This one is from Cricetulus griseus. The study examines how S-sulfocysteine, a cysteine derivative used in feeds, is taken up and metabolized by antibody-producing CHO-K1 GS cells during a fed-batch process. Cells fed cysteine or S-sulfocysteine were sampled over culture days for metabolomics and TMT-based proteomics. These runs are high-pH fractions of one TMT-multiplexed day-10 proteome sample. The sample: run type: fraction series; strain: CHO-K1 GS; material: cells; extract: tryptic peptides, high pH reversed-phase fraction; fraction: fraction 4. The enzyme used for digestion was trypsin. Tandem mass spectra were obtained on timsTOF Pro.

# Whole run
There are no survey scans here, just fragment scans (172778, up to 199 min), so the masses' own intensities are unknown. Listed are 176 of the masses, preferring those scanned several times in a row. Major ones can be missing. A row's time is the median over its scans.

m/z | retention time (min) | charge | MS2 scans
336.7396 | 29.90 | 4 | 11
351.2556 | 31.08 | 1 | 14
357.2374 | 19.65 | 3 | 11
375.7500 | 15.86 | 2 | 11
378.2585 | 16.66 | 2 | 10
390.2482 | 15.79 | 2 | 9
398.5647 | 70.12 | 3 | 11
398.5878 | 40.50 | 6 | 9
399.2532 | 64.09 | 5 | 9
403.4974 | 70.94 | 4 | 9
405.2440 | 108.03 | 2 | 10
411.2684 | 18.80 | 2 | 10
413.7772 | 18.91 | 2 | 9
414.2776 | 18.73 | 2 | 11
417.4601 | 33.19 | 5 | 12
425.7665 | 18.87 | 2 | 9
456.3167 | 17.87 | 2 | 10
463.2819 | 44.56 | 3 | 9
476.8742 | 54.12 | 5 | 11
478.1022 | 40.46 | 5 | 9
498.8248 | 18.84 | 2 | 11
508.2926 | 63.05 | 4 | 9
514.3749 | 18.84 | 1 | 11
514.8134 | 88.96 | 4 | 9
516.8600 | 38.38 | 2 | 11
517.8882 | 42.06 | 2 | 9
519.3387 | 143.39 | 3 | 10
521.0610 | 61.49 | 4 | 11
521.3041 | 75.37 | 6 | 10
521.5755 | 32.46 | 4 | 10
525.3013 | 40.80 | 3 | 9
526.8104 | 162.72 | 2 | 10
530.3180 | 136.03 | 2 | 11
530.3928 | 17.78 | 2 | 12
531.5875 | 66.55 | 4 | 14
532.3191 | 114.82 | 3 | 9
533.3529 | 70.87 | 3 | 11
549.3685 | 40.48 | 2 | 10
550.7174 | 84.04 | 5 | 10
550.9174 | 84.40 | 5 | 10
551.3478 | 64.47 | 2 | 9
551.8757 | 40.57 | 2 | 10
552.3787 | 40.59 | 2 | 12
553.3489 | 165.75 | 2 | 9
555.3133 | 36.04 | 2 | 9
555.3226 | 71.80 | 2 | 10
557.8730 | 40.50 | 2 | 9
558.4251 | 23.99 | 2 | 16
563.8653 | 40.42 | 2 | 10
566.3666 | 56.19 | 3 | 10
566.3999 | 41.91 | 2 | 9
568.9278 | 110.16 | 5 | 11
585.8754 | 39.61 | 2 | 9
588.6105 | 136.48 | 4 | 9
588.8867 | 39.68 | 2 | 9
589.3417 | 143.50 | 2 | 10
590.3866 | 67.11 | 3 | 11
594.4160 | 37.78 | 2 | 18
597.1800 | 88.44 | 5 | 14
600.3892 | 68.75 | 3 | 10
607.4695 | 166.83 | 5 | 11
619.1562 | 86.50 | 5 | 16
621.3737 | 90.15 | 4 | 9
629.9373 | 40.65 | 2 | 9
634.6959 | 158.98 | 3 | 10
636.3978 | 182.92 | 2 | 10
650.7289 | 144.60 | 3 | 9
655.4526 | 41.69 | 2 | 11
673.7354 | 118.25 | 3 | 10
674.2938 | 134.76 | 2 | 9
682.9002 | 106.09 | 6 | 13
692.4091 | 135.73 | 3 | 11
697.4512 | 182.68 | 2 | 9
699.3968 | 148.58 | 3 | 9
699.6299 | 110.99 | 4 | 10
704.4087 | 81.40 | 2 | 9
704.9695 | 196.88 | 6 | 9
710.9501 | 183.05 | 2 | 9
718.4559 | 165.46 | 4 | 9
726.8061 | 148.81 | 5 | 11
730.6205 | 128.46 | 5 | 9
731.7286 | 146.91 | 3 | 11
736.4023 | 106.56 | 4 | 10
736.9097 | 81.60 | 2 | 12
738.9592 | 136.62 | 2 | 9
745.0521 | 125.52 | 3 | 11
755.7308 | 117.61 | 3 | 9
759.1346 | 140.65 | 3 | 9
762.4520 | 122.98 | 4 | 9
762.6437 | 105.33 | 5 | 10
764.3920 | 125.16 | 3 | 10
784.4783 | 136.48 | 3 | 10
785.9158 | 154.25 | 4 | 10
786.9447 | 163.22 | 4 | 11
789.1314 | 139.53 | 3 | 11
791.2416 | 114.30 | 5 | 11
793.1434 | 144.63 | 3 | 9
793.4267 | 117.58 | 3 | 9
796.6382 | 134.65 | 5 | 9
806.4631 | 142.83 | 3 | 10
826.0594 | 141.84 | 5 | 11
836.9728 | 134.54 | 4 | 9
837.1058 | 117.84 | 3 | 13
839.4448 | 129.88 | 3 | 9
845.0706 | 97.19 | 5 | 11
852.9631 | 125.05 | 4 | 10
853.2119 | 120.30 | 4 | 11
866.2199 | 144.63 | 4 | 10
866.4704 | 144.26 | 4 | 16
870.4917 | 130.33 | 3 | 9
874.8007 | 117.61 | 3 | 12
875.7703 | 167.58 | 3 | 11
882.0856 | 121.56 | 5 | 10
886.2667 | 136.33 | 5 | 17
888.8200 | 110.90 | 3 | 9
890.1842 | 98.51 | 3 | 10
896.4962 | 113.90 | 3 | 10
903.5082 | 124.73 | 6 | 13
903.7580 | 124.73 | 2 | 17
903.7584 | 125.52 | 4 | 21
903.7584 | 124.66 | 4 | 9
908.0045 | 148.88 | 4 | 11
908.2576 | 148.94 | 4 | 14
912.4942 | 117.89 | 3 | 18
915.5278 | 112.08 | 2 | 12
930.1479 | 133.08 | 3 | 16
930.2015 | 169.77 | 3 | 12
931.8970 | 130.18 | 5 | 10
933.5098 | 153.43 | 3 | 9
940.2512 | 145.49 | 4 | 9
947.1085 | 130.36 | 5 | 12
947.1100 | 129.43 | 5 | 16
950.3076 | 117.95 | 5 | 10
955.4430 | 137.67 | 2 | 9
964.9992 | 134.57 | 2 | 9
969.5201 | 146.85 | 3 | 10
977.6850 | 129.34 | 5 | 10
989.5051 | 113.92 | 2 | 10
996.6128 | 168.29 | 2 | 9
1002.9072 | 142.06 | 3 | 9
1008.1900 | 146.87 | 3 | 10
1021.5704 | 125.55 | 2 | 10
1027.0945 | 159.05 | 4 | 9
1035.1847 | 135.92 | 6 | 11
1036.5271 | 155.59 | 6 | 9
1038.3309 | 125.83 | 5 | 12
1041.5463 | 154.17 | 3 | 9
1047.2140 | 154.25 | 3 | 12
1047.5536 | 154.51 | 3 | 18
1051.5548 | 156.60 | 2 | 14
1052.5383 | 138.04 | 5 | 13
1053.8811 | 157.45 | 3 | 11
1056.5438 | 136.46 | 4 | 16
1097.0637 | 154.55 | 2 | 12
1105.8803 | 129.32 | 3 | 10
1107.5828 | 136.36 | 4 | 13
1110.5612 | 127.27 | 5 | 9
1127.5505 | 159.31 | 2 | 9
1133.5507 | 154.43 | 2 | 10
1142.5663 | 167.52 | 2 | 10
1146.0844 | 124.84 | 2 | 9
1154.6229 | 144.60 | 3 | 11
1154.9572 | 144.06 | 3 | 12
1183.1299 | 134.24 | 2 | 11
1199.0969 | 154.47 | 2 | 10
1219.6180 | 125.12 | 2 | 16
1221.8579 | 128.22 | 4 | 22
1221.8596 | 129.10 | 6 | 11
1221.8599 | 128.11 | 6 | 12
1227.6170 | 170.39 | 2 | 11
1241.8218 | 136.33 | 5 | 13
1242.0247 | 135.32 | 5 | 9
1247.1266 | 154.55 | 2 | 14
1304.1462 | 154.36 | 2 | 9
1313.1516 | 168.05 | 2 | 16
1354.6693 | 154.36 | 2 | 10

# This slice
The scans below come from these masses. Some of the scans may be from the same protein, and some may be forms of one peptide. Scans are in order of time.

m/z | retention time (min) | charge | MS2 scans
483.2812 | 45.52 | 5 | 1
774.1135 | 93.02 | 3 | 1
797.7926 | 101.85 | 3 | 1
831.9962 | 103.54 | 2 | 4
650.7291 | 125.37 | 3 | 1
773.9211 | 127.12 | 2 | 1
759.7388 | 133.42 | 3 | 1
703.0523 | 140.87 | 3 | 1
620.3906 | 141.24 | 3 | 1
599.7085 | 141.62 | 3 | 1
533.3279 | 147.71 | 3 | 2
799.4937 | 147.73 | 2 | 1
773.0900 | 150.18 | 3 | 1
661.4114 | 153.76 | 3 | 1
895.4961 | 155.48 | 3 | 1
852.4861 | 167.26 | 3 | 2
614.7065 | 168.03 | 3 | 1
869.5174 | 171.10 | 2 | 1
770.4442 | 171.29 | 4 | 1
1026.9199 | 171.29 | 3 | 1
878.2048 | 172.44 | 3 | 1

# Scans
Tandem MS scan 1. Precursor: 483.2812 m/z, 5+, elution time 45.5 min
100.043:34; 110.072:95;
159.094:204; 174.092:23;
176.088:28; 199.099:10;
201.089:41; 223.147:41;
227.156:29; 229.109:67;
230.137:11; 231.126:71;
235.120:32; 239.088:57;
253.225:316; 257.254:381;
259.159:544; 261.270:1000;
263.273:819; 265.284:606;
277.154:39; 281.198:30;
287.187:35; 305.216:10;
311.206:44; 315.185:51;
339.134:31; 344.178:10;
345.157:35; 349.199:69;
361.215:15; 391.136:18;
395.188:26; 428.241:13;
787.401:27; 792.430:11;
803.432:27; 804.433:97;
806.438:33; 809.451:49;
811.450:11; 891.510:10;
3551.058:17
Sequence: [TMTpro]-K[TMTpro]LQMSQLSC[Carbamidomethyl]PITALGR with an M+1 precursor
Conf.: very low
Annotation:
| m/z | ion |
|---|---|
| 259.159 | y5 2+ |
| 891.510 | b10 2+ |
| 305.216 | whole tag |

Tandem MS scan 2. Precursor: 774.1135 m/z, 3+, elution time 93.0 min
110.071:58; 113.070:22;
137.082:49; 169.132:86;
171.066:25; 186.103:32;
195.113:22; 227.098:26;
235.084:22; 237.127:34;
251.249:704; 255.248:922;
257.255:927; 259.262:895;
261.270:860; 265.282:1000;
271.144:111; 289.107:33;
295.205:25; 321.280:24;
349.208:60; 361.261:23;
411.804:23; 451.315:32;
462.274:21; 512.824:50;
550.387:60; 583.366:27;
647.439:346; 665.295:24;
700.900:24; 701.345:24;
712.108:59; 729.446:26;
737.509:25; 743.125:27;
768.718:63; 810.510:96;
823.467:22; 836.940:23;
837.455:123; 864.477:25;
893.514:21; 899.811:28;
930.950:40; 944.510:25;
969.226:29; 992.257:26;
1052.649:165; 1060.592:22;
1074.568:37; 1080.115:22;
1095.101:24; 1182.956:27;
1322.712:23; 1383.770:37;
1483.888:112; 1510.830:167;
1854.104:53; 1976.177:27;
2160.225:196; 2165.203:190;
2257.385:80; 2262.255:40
Sequence: [TMTpro]-K[TMTpro]SPMLC[Carbamidomethyl]GQYPVK[TMTpro]
Conf.: high
Annotation:
| m/z | ion |
|---|---|
| 451.315 | y1 |
| 550.387 | y2 |
| 647.439 | y3 |
| 810.510 | y4 |
| 737.509 | b1 |
| 1052.649 | b4 |
| 583.366 | b5 2+ |
| 1510.830 | b8 |
| 837.455 | b9 2+ |

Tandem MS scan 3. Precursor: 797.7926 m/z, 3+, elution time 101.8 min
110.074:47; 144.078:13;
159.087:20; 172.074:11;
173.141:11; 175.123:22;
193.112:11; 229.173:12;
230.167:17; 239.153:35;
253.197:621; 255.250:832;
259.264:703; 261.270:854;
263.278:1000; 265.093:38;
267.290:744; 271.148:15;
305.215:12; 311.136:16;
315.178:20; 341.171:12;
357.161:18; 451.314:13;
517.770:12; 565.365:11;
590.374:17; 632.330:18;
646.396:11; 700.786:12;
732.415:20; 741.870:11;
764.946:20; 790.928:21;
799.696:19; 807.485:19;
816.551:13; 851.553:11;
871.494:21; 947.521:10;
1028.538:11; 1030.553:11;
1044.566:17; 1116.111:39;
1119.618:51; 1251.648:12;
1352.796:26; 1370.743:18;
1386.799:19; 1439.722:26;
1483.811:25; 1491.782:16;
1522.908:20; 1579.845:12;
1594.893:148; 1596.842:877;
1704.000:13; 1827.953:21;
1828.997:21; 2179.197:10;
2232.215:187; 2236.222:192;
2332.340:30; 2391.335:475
Sequence: unassigned

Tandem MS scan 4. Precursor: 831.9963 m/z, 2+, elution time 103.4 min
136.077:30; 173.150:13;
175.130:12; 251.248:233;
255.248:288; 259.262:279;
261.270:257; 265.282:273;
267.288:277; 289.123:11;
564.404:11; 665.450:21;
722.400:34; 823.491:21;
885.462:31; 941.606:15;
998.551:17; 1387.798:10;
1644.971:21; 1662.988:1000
Sequence: [TMTpro]-SSGSVYITLK[TMTpro]
Conf.: high
Annotation:
| m/z | ion |
|---|---|
| 564.404 | y2 |
| 665.450 | y3 |
| 941.606 | y5 |
| 722.400 | b5 |
| 885.462 | b6 |
| 998.551 | b7 |
| 823.491 | prec-NH3 2+ |
| 1662.988 | prec |
| 136.077 | imm. Y |

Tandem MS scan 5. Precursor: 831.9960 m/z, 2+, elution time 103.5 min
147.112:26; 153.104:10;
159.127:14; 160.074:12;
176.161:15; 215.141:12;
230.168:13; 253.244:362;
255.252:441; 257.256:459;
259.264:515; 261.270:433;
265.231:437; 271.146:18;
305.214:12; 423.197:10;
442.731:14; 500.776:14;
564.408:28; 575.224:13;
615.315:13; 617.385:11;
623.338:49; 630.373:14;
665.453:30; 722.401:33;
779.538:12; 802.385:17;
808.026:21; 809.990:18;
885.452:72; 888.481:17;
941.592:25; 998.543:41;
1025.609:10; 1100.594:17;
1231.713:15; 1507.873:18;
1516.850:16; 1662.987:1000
Same precursor as scan 4 and at about the same time. Shared peaks include that scan's b5, b6, b7, y2, y3 and y5.
Sequence: [TMTpro]-SSGSVYITLK[TMTpro]
Conf.: high
Annotation:
| m/z | ion |
|---|---|
| 564.408 | y2 |
| 665.453 | y3 |
| 941.592 | y5 |
| 623.338 | b4 |
| 722.401 | b5 |
| 885.452 | b6 |
| 998.543 | b7 |
| 1662.987 | prec |
| 305.214 | whole tag |

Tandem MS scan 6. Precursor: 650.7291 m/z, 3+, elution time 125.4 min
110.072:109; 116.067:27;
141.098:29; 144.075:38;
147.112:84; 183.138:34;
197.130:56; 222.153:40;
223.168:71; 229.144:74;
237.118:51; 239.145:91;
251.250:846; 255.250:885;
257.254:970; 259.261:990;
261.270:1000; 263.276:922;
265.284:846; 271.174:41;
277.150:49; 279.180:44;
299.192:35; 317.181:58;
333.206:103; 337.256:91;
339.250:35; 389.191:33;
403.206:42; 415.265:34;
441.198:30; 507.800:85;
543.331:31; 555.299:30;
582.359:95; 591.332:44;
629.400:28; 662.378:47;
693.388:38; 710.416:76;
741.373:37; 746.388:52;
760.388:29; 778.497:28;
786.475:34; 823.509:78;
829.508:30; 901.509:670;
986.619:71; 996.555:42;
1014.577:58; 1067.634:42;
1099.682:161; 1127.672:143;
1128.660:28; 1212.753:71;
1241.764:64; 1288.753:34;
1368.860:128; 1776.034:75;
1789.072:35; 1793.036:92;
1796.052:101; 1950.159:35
Sequence: [TMTpro]-RPVEDLILQMK[TMTpro]
Conf.: high
Annotation:
| m/z | ion |
|---|---|
| 582.359 | y2 |
| 710.416 | y3 |
| 823.509 | y4 |
| 786.475 | b4 |
| 901.509 | b5 |
| 1014.577 | b6 |
| 507.800 | b6 2+ |
| 1127.672 | b7 |
| 693.388 | y3-NH3 |
| 271.174 | b2-NH3 2+ |
| 1099.682 | a7 |
| 1950.159 | prec |

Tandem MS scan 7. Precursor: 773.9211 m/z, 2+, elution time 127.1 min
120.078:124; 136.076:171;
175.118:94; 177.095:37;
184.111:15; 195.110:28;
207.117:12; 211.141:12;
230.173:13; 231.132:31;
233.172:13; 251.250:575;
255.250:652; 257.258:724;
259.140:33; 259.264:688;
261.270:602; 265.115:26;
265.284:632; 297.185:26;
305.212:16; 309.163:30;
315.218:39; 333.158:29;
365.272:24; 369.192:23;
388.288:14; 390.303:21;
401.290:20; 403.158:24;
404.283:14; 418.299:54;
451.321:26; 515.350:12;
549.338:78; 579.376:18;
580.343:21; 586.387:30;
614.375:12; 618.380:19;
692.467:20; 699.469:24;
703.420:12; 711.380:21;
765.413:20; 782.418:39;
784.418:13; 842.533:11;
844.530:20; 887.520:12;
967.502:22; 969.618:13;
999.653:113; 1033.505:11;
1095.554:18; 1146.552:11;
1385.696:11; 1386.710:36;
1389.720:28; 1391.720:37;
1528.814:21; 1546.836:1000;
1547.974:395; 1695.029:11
Sequence: [TMTpro]-FQMAYSNLLR
Conf.: high
Annotation:
| m/z | ion |
|---|---|
| 175.118 | y1 |
| 401.290 | y3 |
| 765.413 | y6 |
| 967.502 | y8 |
| 1095.554 | y9 |
| 580.343 | b2 |
| 711.380 | b3 |
| 782.418 | b4 |
| 1146.552 | b7 |
| 1546.836 | prec |
| 120.078 | imm. F |
| 136.076 | imm. Y |
| 305.212 | whole tag |

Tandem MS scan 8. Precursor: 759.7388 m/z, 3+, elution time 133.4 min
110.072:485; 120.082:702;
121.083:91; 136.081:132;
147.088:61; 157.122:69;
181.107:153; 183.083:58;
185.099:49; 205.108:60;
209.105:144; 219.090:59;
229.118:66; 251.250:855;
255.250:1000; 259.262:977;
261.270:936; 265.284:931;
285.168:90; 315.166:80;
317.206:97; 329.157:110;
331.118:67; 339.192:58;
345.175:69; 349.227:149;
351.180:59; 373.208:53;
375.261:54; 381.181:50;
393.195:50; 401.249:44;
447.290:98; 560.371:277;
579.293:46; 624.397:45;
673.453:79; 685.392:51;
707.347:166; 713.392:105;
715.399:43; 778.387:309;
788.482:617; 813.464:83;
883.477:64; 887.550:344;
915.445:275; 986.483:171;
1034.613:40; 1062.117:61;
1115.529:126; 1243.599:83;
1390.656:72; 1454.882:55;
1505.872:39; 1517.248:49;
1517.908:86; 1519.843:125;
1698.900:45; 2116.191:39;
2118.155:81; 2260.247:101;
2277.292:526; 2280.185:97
Sequence: [TMTpro]-AALLDVFQEAHAQSVSMR
Conf.: very high
Annotation:
| m/z | ion |
|---|---|
| 393.195 | y3 |
| 579.293 | y5 |
| 707.347 | y6 |
| 778.387 | y7 |
| 915.445 | y8 |
| 986.483 | y9 |
| 1115.529 | y10 |
| 1243.599 | y11 |
| 1390.656 | y12 |
| 447.290 | b2 |
| 560.371 | b3 |
| 673.453 | b4 |
| 788.482 | b5 |
| 887.550 | b6 |
| 1034.613 | b7 |
| 1698.900 | b13 |
| 345.175 | y6-H2O 2+ |
| 381.181 | y7-NH3 2+ |
| 315.166 | int(QSV) |
| 110.072 | imm. H |
| 120.082 | imm. F |

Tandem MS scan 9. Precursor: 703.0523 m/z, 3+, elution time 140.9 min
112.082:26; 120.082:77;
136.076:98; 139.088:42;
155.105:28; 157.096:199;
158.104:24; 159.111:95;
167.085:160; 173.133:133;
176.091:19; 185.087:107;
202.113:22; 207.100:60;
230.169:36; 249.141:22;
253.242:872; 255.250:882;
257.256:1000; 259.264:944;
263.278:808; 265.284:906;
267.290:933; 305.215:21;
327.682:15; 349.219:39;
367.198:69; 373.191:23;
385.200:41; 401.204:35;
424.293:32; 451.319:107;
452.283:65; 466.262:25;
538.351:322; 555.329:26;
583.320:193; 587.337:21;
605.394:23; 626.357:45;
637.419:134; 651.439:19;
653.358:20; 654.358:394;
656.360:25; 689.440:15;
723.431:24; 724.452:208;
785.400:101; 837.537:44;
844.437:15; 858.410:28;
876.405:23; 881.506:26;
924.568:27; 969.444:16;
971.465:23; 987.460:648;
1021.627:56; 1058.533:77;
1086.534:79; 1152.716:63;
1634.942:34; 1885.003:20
Sequence: [TMTpro]-FMAMSDVPSLSVSK[TMTpro]
Conf.: very high
Annotation:
| m/z | ion |
|---|---|
| 451.319 | y1 |
| 538.351 | y2 |
| 637.419 | y3 |
| 724.452 | y4 |
| 837.537 | y5 |
| 924.568 | y6 |
| 1021.627 | y7 |
| 452.283 | b1 |
| 583.320 | b2 |
| 654.358 | b3 |
| 785.400 | b4 |
| 987.460 | b6 |
| 1086.534 | b7 |
| 653.358 | y10-NH3 2+ |
| 969.444 | b6-H2O |
| 555.329 | a2 |
| 1058.533 | a7 |
| 120.082 | imm. F |
| 305.215 | whole tag |

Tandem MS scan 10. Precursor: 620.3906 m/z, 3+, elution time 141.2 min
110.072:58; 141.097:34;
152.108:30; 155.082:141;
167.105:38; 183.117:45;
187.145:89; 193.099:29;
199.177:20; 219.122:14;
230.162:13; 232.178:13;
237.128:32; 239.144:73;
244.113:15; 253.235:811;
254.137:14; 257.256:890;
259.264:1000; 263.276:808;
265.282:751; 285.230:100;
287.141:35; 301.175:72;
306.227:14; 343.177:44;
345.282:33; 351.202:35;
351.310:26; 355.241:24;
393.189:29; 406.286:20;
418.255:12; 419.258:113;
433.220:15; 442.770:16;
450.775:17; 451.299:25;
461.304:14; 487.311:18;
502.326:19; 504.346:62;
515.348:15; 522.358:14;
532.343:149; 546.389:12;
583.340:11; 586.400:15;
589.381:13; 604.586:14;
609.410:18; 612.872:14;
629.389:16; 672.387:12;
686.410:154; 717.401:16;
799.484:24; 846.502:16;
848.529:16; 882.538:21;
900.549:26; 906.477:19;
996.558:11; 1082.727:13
Sequence: none found

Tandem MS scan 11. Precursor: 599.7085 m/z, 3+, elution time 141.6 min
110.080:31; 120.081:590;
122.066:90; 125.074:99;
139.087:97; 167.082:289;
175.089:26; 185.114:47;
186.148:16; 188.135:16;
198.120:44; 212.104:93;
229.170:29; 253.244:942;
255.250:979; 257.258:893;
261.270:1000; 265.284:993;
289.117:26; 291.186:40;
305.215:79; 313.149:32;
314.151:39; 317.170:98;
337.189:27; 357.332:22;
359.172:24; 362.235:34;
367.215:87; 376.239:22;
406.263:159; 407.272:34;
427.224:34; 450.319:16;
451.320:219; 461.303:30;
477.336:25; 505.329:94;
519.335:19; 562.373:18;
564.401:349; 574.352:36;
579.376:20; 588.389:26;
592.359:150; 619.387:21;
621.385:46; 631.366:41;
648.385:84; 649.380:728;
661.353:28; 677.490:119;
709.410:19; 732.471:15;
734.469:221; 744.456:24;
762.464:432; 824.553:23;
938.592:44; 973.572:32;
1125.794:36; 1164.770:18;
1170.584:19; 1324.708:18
Sequence: [TMTpro]-TVSGIPNFILK[TMTpro]
Conf.: very high
Annotation:
| m/z | ion |
|---|---|
| 451.320 | y1 |
| 564.401 | y2 |
| 677.490 | y3 |
| 824.553 | y4 |
| 938.592 | y5 |
| 406.263 | b1 |
| 505.329 | b2 |
| 592.359 | b3 |
| 649.380 | b4 |
| 762.464 | b5 |
| 973.572 | b7 |
| 574.352 | b3-H2O |
| 631.366 | b4-H2O |
| 744.456 | b5-H2O |
| 477.336 | a2 |
| 621.385 | a4 |
| 734.469 | a5 |
| 359.172 | int(PNF) |
| 120.081 | imm. F |
| 305.215 | whole tag |

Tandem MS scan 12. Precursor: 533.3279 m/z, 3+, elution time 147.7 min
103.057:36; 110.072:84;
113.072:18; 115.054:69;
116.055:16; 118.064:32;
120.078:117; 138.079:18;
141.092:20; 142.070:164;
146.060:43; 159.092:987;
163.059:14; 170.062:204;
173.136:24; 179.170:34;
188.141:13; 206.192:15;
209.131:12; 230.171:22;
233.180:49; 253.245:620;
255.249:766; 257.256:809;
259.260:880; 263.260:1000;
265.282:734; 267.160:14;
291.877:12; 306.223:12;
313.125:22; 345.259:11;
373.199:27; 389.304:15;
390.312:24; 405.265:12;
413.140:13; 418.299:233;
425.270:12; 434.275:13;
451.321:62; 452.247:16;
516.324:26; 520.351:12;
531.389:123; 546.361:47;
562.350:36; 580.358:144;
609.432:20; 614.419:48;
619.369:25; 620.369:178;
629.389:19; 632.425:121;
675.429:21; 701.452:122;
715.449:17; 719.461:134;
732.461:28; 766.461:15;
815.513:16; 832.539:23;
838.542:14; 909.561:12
Sequence: [TMTpro]-LLTSLWEK[TMTpro]
Conf.: very high
Annotation:
| m/z | ion |
|---|---|
| 451.321 | y1 |
| 580.358 | y2 |
| 418.299 | b1 |
| 531.389 | b2 |
| 632.425 | b3 |
| 719.461 | b4 |
| 832.539 | b5 |
| 562.350 | y2-H2O |
| 614.419 | b3-H2O |
| 701.452 | b4-H2O |
| 159.092 | imm. W |

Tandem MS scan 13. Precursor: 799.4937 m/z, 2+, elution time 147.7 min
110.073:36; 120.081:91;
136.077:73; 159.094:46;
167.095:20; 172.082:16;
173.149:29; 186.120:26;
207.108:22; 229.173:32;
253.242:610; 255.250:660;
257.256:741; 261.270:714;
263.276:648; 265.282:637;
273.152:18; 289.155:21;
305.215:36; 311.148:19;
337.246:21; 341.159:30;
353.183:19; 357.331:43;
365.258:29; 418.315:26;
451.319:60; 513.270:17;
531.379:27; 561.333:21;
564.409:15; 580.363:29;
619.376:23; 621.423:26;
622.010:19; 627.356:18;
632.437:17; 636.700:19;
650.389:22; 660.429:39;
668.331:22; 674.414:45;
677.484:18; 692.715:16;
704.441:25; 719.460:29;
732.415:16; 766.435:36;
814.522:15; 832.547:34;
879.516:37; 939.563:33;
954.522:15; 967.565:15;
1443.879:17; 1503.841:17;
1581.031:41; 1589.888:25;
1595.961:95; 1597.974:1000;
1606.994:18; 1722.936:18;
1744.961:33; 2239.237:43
Same neutral mass as scan 12, in a different charge state and at about the same time. Shared peaks include that scan's b2, b3, b4, b5, y1 and y2.
Sequence: [TMTpro]-LLTSLWEK[TMTpro]
Conf.: high
Annotation:
| m/z | ion |
|---|---|
| 451.319 | y1 |
| 580.363 | y2 |
| 766.435 | y3 |
| 879.516 | y4 |
| 531.379 | b2 |
| 632.437 | b3 |
| 719.460 | b4 |
| 832.547 | b5 |
| 814.522 | b5-H2O |
| 1597.974 | prec |
| 159.094 | imm. W |
| 305.215 | whole tag |

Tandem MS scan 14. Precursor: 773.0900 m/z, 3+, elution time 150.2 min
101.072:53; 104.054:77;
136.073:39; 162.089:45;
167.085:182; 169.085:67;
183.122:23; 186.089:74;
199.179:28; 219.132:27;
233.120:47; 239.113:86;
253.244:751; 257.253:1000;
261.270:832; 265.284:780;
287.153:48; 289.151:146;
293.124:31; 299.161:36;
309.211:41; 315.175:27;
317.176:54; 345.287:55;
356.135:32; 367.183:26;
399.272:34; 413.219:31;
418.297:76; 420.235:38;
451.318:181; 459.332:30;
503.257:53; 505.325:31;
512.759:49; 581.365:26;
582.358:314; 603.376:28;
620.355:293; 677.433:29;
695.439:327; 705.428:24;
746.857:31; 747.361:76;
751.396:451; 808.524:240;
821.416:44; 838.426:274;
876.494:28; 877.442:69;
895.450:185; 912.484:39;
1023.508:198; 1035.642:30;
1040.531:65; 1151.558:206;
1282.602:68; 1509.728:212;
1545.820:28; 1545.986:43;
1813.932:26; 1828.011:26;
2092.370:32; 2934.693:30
Sequence: [TMTpro]-LSDMSGQQMNLLLMK[TMTpro]
Conf.: very high
Annotation:
| m/z | ion |
|---|---|
| 451.318 | y1 |
| 582.358 | y2 |
| 695.439 | y3 |
| 808.524 | y4 |
| 1035.642 | y6 |
| 418.297 | b1 |
| 505.325 | b2 |
| 620.355 | b3 |
| 751.396 | b4 |
| 838.426 | b5 |
| 895.450 | b6 |
| 1023.508 | b7 |
| 1151.558 | b8 |
| 1282.602 | b9 |
| 1509.728 | b11 |
| 677.433 | y3-H2O |
| 877.442 | b6-H2O |
| 101.072 | imm. Q |
| 104.054 | imm. M |

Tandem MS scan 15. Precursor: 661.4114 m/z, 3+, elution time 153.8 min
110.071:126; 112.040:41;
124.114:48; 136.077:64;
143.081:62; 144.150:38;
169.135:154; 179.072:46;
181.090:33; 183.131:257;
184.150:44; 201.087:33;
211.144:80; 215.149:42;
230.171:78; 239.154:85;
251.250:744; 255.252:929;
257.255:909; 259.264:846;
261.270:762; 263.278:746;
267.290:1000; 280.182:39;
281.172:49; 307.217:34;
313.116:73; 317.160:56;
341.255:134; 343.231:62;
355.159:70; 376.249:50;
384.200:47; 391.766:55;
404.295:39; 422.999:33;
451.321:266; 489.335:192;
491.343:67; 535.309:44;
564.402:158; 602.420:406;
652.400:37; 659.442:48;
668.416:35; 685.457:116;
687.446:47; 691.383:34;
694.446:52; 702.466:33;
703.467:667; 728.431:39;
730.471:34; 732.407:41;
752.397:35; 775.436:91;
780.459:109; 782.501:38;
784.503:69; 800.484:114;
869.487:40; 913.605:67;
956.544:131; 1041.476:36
Sequence: [TMTpro]-ALITPLISSSMIK[TMTpro]
Conf.: very high
Annotation:
| m/z | ion |
|---|---|
| 451.321 | y1 |
| 564.402 | y2 |
| 956.544 | y6 |
| 535.309 | y7 2+ |
| 376.249 | b1 |
| 489.335 | b2 |
| 602.420 | b3 |
| 703.467 | b4 |
| 913.605 | b6 |
| 685.457 | b4-H2O |
| 782.501 | b5-H2O |

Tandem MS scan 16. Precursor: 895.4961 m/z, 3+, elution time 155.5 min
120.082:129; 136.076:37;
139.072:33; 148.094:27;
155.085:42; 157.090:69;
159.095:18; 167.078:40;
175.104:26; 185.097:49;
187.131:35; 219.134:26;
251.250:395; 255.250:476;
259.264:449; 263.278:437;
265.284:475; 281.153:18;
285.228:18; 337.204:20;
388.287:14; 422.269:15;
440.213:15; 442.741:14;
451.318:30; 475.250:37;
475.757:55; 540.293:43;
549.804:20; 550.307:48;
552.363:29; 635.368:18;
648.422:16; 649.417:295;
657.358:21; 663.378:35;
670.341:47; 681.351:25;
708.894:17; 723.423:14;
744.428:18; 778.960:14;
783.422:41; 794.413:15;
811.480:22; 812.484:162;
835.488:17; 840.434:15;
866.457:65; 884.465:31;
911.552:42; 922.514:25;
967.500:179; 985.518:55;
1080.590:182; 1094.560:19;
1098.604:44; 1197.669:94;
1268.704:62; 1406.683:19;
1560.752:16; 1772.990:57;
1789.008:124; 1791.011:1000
Sequence: [TMTpro]-YSDLTTLVAFPSSSVYPTK[TMTpro]
Conf.: very high
Annotation:
| m/z | ion |
|---|---|
| 451.318 | y1 |
| 552.363 | y2 |
| 649.417 | y3 |
| 812.484 | y4 |
| 911.552 | y5 |
| 708.894 | y10 2+ |
| 670.341 | b3 |
| 783.422 | b4 |
| 884.465 | b5 |
| 985.518 | b6 |
| 1098.604 | b7 |
| 1197.669 | b8 |
| 1268.704 | b9 |
| 866.457 | b5-H2O |
| 967.500 | b6-H2O |
| 1080.590 | b7-H2O |
| 120.082 | imm. F |
| 136.076 | imm. Y |

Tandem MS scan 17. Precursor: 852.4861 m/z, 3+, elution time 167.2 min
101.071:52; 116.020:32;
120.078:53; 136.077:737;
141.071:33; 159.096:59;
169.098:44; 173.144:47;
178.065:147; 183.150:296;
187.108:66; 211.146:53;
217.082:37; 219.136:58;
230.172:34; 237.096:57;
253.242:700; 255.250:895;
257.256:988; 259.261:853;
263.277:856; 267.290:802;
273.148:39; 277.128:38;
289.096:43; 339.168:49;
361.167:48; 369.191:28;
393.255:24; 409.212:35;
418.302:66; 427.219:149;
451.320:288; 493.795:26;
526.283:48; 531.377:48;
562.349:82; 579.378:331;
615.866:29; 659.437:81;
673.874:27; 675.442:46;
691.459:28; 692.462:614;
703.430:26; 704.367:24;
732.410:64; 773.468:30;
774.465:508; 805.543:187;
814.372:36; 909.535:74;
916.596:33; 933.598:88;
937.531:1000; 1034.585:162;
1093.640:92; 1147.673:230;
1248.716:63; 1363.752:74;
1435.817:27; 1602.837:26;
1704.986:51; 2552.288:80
Sequence: [TMTpro]-LLQDYPITDVC[Carbamidomethyl]QILQK[TMTpro]
Conf.: very high
Annotation:
| m/z | ion |
|---|---|
| 451.320 | y1 |
| 579.378 | y2 |
| 692.462 | y3 |
| 805.543 | y4 |
| 933.598 | y5 |
| 1093.640 | y6 |
| 418.302 | b1 |
| 531.377 | b2 |
| 659.437 | b3 |
| 774.465 | b4 |
| 937.531 | b5 |
| 1034.585 | b6 |
| 1147.673 | b7 |
| 1248.716 | b8 |
| 1363.752 | b9 |
| 562.349 | y2-NH3 |
| 675.442 | y3-NH3 |
| 916.596 | y5-NH3 |
| 909.535 | a5 |
| 427.219 | int(PITD) |
| 526.283 | int(PITDV) |
| 101.071 | imm. Q |
| 136.077 | imm. Y |

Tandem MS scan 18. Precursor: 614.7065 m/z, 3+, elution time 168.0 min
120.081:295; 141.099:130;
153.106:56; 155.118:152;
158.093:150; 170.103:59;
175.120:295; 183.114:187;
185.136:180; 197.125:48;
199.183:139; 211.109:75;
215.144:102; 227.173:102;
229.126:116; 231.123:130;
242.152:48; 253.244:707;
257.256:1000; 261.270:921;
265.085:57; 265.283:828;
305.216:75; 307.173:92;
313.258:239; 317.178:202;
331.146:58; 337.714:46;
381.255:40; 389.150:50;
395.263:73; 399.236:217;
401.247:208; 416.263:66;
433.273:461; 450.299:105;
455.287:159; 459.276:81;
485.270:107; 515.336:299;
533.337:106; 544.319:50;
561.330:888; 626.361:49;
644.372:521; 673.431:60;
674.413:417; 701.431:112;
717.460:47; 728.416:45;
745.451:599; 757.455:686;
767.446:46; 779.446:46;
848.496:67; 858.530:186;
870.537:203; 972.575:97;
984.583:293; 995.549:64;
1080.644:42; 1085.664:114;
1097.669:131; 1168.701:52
Sequence: [TMTpro]-QQLALNLLEVLQR
Conf.: very high
Annotation:
| m/z | ion |
|---|---|
| 175.120 | y1 |
| 416.263 | y3 |
| 515.336 | y4 |
| 644.372 | y5 |
| 757.455 | y6 |
| 870.537 | y7 |
| 984.583 | y8 |
| 1097.669 | y9 |
| 1168.701 | y10 |
| 433.273 | b1 |
| 561.330 | b2 |
| 674.413 | b3 |
| 745.451 | b4 |
| 858.530 | b5 |
| 972.575 | b6 |
| 1085.664 | b7 |
| 158.093 | y1-NH3 |
| 399.236 | y3-NH3 |
| 626.361 | y5-H2O |
| 1080.644 | y9-NH3 |
| 728.416 | b4-NH3 |
| 533.337 | a2 |
| 717.460 | a4 |
| 227.173 | int(LL) |
| 242.152 | int(QL) |
| 455.287 | int(LLEV) |
| 305.216 | whole tag |

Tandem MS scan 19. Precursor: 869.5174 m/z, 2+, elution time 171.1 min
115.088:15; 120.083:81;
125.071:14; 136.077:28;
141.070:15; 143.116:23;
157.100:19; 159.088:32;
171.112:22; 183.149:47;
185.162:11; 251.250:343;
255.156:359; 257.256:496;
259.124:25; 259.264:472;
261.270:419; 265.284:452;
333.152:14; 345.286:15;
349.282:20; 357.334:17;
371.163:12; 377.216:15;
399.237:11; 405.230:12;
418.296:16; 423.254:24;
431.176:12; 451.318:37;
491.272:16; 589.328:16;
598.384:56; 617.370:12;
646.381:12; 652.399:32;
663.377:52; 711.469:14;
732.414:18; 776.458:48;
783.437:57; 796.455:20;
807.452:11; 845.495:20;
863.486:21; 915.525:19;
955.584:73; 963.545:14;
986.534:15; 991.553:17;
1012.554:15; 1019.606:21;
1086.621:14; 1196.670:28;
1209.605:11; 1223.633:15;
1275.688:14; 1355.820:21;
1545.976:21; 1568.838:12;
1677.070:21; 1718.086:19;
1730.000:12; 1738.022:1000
Sequence: [TMTpro]-LSFMPFFLK[TMTpro]
Conf.: high
Annotation:
| m/z | ion |
|---|---|
| 451.318 | y1 |
| 711.469 | y3 |
| 955.584 | y5 |
| 1086.621 | y6 |
| 418.296 | b1 |
| 652.399 | b3 |
| 783.437 | b4 |
| 1738.022 | prec |

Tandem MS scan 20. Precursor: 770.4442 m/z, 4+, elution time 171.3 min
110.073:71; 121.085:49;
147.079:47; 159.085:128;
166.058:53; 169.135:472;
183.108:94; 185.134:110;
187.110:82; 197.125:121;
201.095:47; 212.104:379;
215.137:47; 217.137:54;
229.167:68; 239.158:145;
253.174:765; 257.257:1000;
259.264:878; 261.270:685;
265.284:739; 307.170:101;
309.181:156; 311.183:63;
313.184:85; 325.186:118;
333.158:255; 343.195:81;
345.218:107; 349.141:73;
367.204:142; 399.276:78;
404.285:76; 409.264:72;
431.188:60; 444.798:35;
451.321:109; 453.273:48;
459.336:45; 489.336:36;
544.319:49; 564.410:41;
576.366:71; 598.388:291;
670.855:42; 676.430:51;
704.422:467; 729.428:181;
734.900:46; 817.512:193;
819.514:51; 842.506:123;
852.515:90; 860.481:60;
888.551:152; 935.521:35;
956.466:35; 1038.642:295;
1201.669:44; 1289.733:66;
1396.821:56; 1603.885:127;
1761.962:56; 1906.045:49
Sequence: [TMTpro]-VTAQLAQADSSQVPNLIPVLMFK[TMTpro]
Conf.: very high
Annotation:
| m/z | ion |
|---|---|
| 451.321 | y1 |
| 598.388 | y2 |
| 729.428 | y3 |
| 842.506 | y4 |
| 1038.642 | y6 |
| 404.285 | b1 |
| 576.366 | b3 |
| 704.422 | b4 |
| 817.512 | b5 |
| 888.551 | b6 |
| 1603.885 | b13 |
| 676.430 | a4 |

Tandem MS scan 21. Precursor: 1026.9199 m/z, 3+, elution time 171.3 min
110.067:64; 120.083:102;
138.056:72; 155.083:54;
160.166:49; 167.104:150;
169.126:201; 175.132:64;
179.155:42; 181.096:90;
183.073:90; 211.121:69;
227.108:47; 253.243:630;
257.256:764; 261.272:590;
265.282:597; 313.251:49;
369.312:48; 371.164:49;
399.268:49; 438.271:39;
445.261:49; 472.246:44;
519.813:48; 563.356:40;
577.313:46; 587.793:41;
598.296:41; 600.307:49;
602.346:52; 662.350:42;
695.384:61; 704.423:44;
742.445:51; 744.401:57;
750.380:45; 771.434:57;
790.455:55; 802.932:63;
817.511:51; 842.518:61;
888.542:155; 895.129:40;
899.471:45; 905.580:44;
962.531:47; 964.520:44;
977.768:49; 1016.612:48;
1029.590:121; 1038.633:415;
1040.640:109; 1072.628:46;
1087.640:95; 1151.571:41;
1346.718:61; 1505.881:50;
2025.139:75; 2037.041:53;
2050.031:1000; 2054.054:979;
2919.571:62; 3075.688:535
The same neutral mass as scan 20, at another charge and at about the same time. The peaks in common include scan 20's b4, b5, b6, y4 and y6.
Sequence: [TMTpro]-VTAQLAQADSSQVPNLIPVLMFK[TMTpro]
Conf.: high
Annotation:
| m/z | ion |
|---|---|
| 842.518 | y4 |
| 1038.633 | y6 |
| 519.813 | y6 2+ |
| 704.423 | b4 |
| 817.511 | b5 |
| 888.542 | b6 |
| 1016.612 | b7 |
| 1087.640 | b8 |
| 120.083 | imm. F |

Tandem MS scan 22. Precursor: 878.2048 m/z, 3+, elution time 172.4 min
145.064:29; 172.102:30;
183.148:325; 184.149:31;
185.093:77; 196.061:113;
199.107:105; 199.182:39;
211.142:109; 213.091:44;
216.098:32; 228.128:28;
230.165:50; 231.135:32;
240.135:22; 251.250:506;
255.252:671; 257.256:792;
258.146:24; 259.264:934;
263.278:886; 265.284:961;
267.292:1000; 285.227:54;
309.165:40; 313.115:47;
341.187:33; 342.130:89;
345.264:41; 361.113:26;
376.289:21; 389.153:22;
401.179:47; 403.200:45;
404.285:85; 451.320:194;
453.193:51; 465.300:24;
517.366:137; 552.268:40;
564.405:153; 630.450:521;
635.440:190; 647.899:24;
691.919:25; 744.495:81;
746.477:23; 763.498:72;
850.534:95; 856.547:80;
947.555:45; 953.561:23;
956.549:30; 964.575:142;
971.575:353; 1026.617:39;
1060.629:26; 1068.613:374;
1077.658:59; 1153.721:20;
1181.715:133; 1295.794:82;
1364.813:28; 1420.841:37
Against scan 15, the neutral mass is about 650.38 Da heavier. The peaks in common include scan 15's y1, y2 and y6. Shifted by that mass: that scan's b1 to 1026.617 (b7 here).
Sequence: [TMTpro]-VNILPNALITPLISSSMIK[TMTpro]
Conf.: moderate
Annotation:
| m/z | ion |
|---|---|
| 451.320 | y1 |
| 564.405 | y2 |
| 956.549 | y6 |
| 404.285 | b1 |
| 744.495 | b4 |
| 1026.617 | b7 |
| 376.289 | a1 |

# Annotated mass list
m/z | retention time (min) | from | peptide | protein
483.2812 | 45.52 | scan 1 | [TMTpro]-K[TMTpro]LQMSQLSC[Carbamidomethyl]PITALGR with an M+1 precursor (only a guess) | Dhx37, if the peptide is right
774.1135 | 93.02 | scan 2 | [TMTpro]-K[TMTpro]SPMLC[Carbamidomethyl]GQYPVK[TMTpro] | Nfat5
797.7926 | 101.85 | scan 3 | no label | -
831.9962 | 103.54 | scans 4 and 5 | [TMTpro]-SSGSVYITLK[TMTpro] | Srp14
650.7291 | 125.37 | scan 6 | [TMTpro]-RPVEDLILQMK[TMTpro] | Dhx37
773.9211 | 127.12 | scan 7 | [TMTpro]-FQMAYSNLLR | Srp14
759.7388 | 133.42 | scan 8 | [TMTpro]-AALLDVFQEAHAQSVSMR | Mcm3
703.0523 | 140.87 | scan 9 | [TMTpro]-FMAMSDVPSLSVSK[TMTpro] | Focad
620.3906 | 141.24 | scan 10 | no label | -
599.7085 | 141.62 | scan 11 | [TMTpro]-TVSGIPNFILK[TMTpro] | Focad
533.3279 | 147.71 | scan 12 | [TMTpro]-LLTSLWEK[TMTpro] | Focad
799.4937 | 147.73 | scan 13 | [TMTpro]-LLTSLWEK[TMTpro] | Focad
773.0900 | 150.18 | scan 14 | [TMTpro]-LSDMSGQQMNLLLMK[TMTpro] | Focad
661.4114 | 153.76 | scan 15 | [TMTpro]-ALITPLISSSMIK[TMTpro] | Nfat5
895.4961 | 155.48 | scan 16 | [TMTpro]-YSDLTTLVAFPSSSVYPTK[TMTpro] | Mcm3
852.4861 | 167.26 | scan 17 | [TMTpro]-LLQDYPITDVC[Carbamidomethyl]QILQK[TMTpro] | Tbc1d13
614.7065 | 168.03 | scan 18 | [TMTpro]-QQLALNLLEVLQR | Focad
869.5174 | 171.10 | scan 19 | [TMTpro]-LSFMPFFLK[TMTpro] | Dihydrolipoamide acetyltransferase component of pyruvate dehydrogenase complex (A0A9J7F613)
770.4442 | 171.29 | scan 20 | [TMTpro]-VTAQLAQADSSQVPNLIPVLMFK[TMTpro] | Focad
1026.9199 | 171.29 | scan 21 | [TMTpro]-VTAQLAQADSSQVPNLIPVLMFK[TMTpro] | Focad
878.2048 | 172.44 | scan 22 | [TMTpro]-VNILPNALITPLISSSMIK[TMTpro] (uncertain) | Nfat5, if the peptide is right

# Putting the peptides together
- Scans 2 and 15: 2 peptides of Nuclear factor of activated T-cells 5 (Nfat5, A0A9J7JIB3). These scans cover residues 283-294 and 609-621 of its 1552 residues. Scan 22 may belong here too.
- Scans 4, 5 and 7: 2 peptides of Signal recognition particle 14 kDa protein (Srp14, A0A8C2N8M7). These scans cover residues 22-31 and 79-88 of its 110 residues.
- Scans 8 and 16: 2 peptides of DNA replication licensing factor MCM3 (Mcm3, A0A8C2LRD7). These scans cover residues 159-177 and 748-765 of its 807 residues.
- Scans 9, 11, 12, 13, 14, 18, 20 and 21: 6 peptides of Focadhesin (Focad, A0A8C2MMF3). These scans cover residues 378-390, 474-496, 546-553, 564-577, 806-816 and 1102-1116 of its 1798 residues.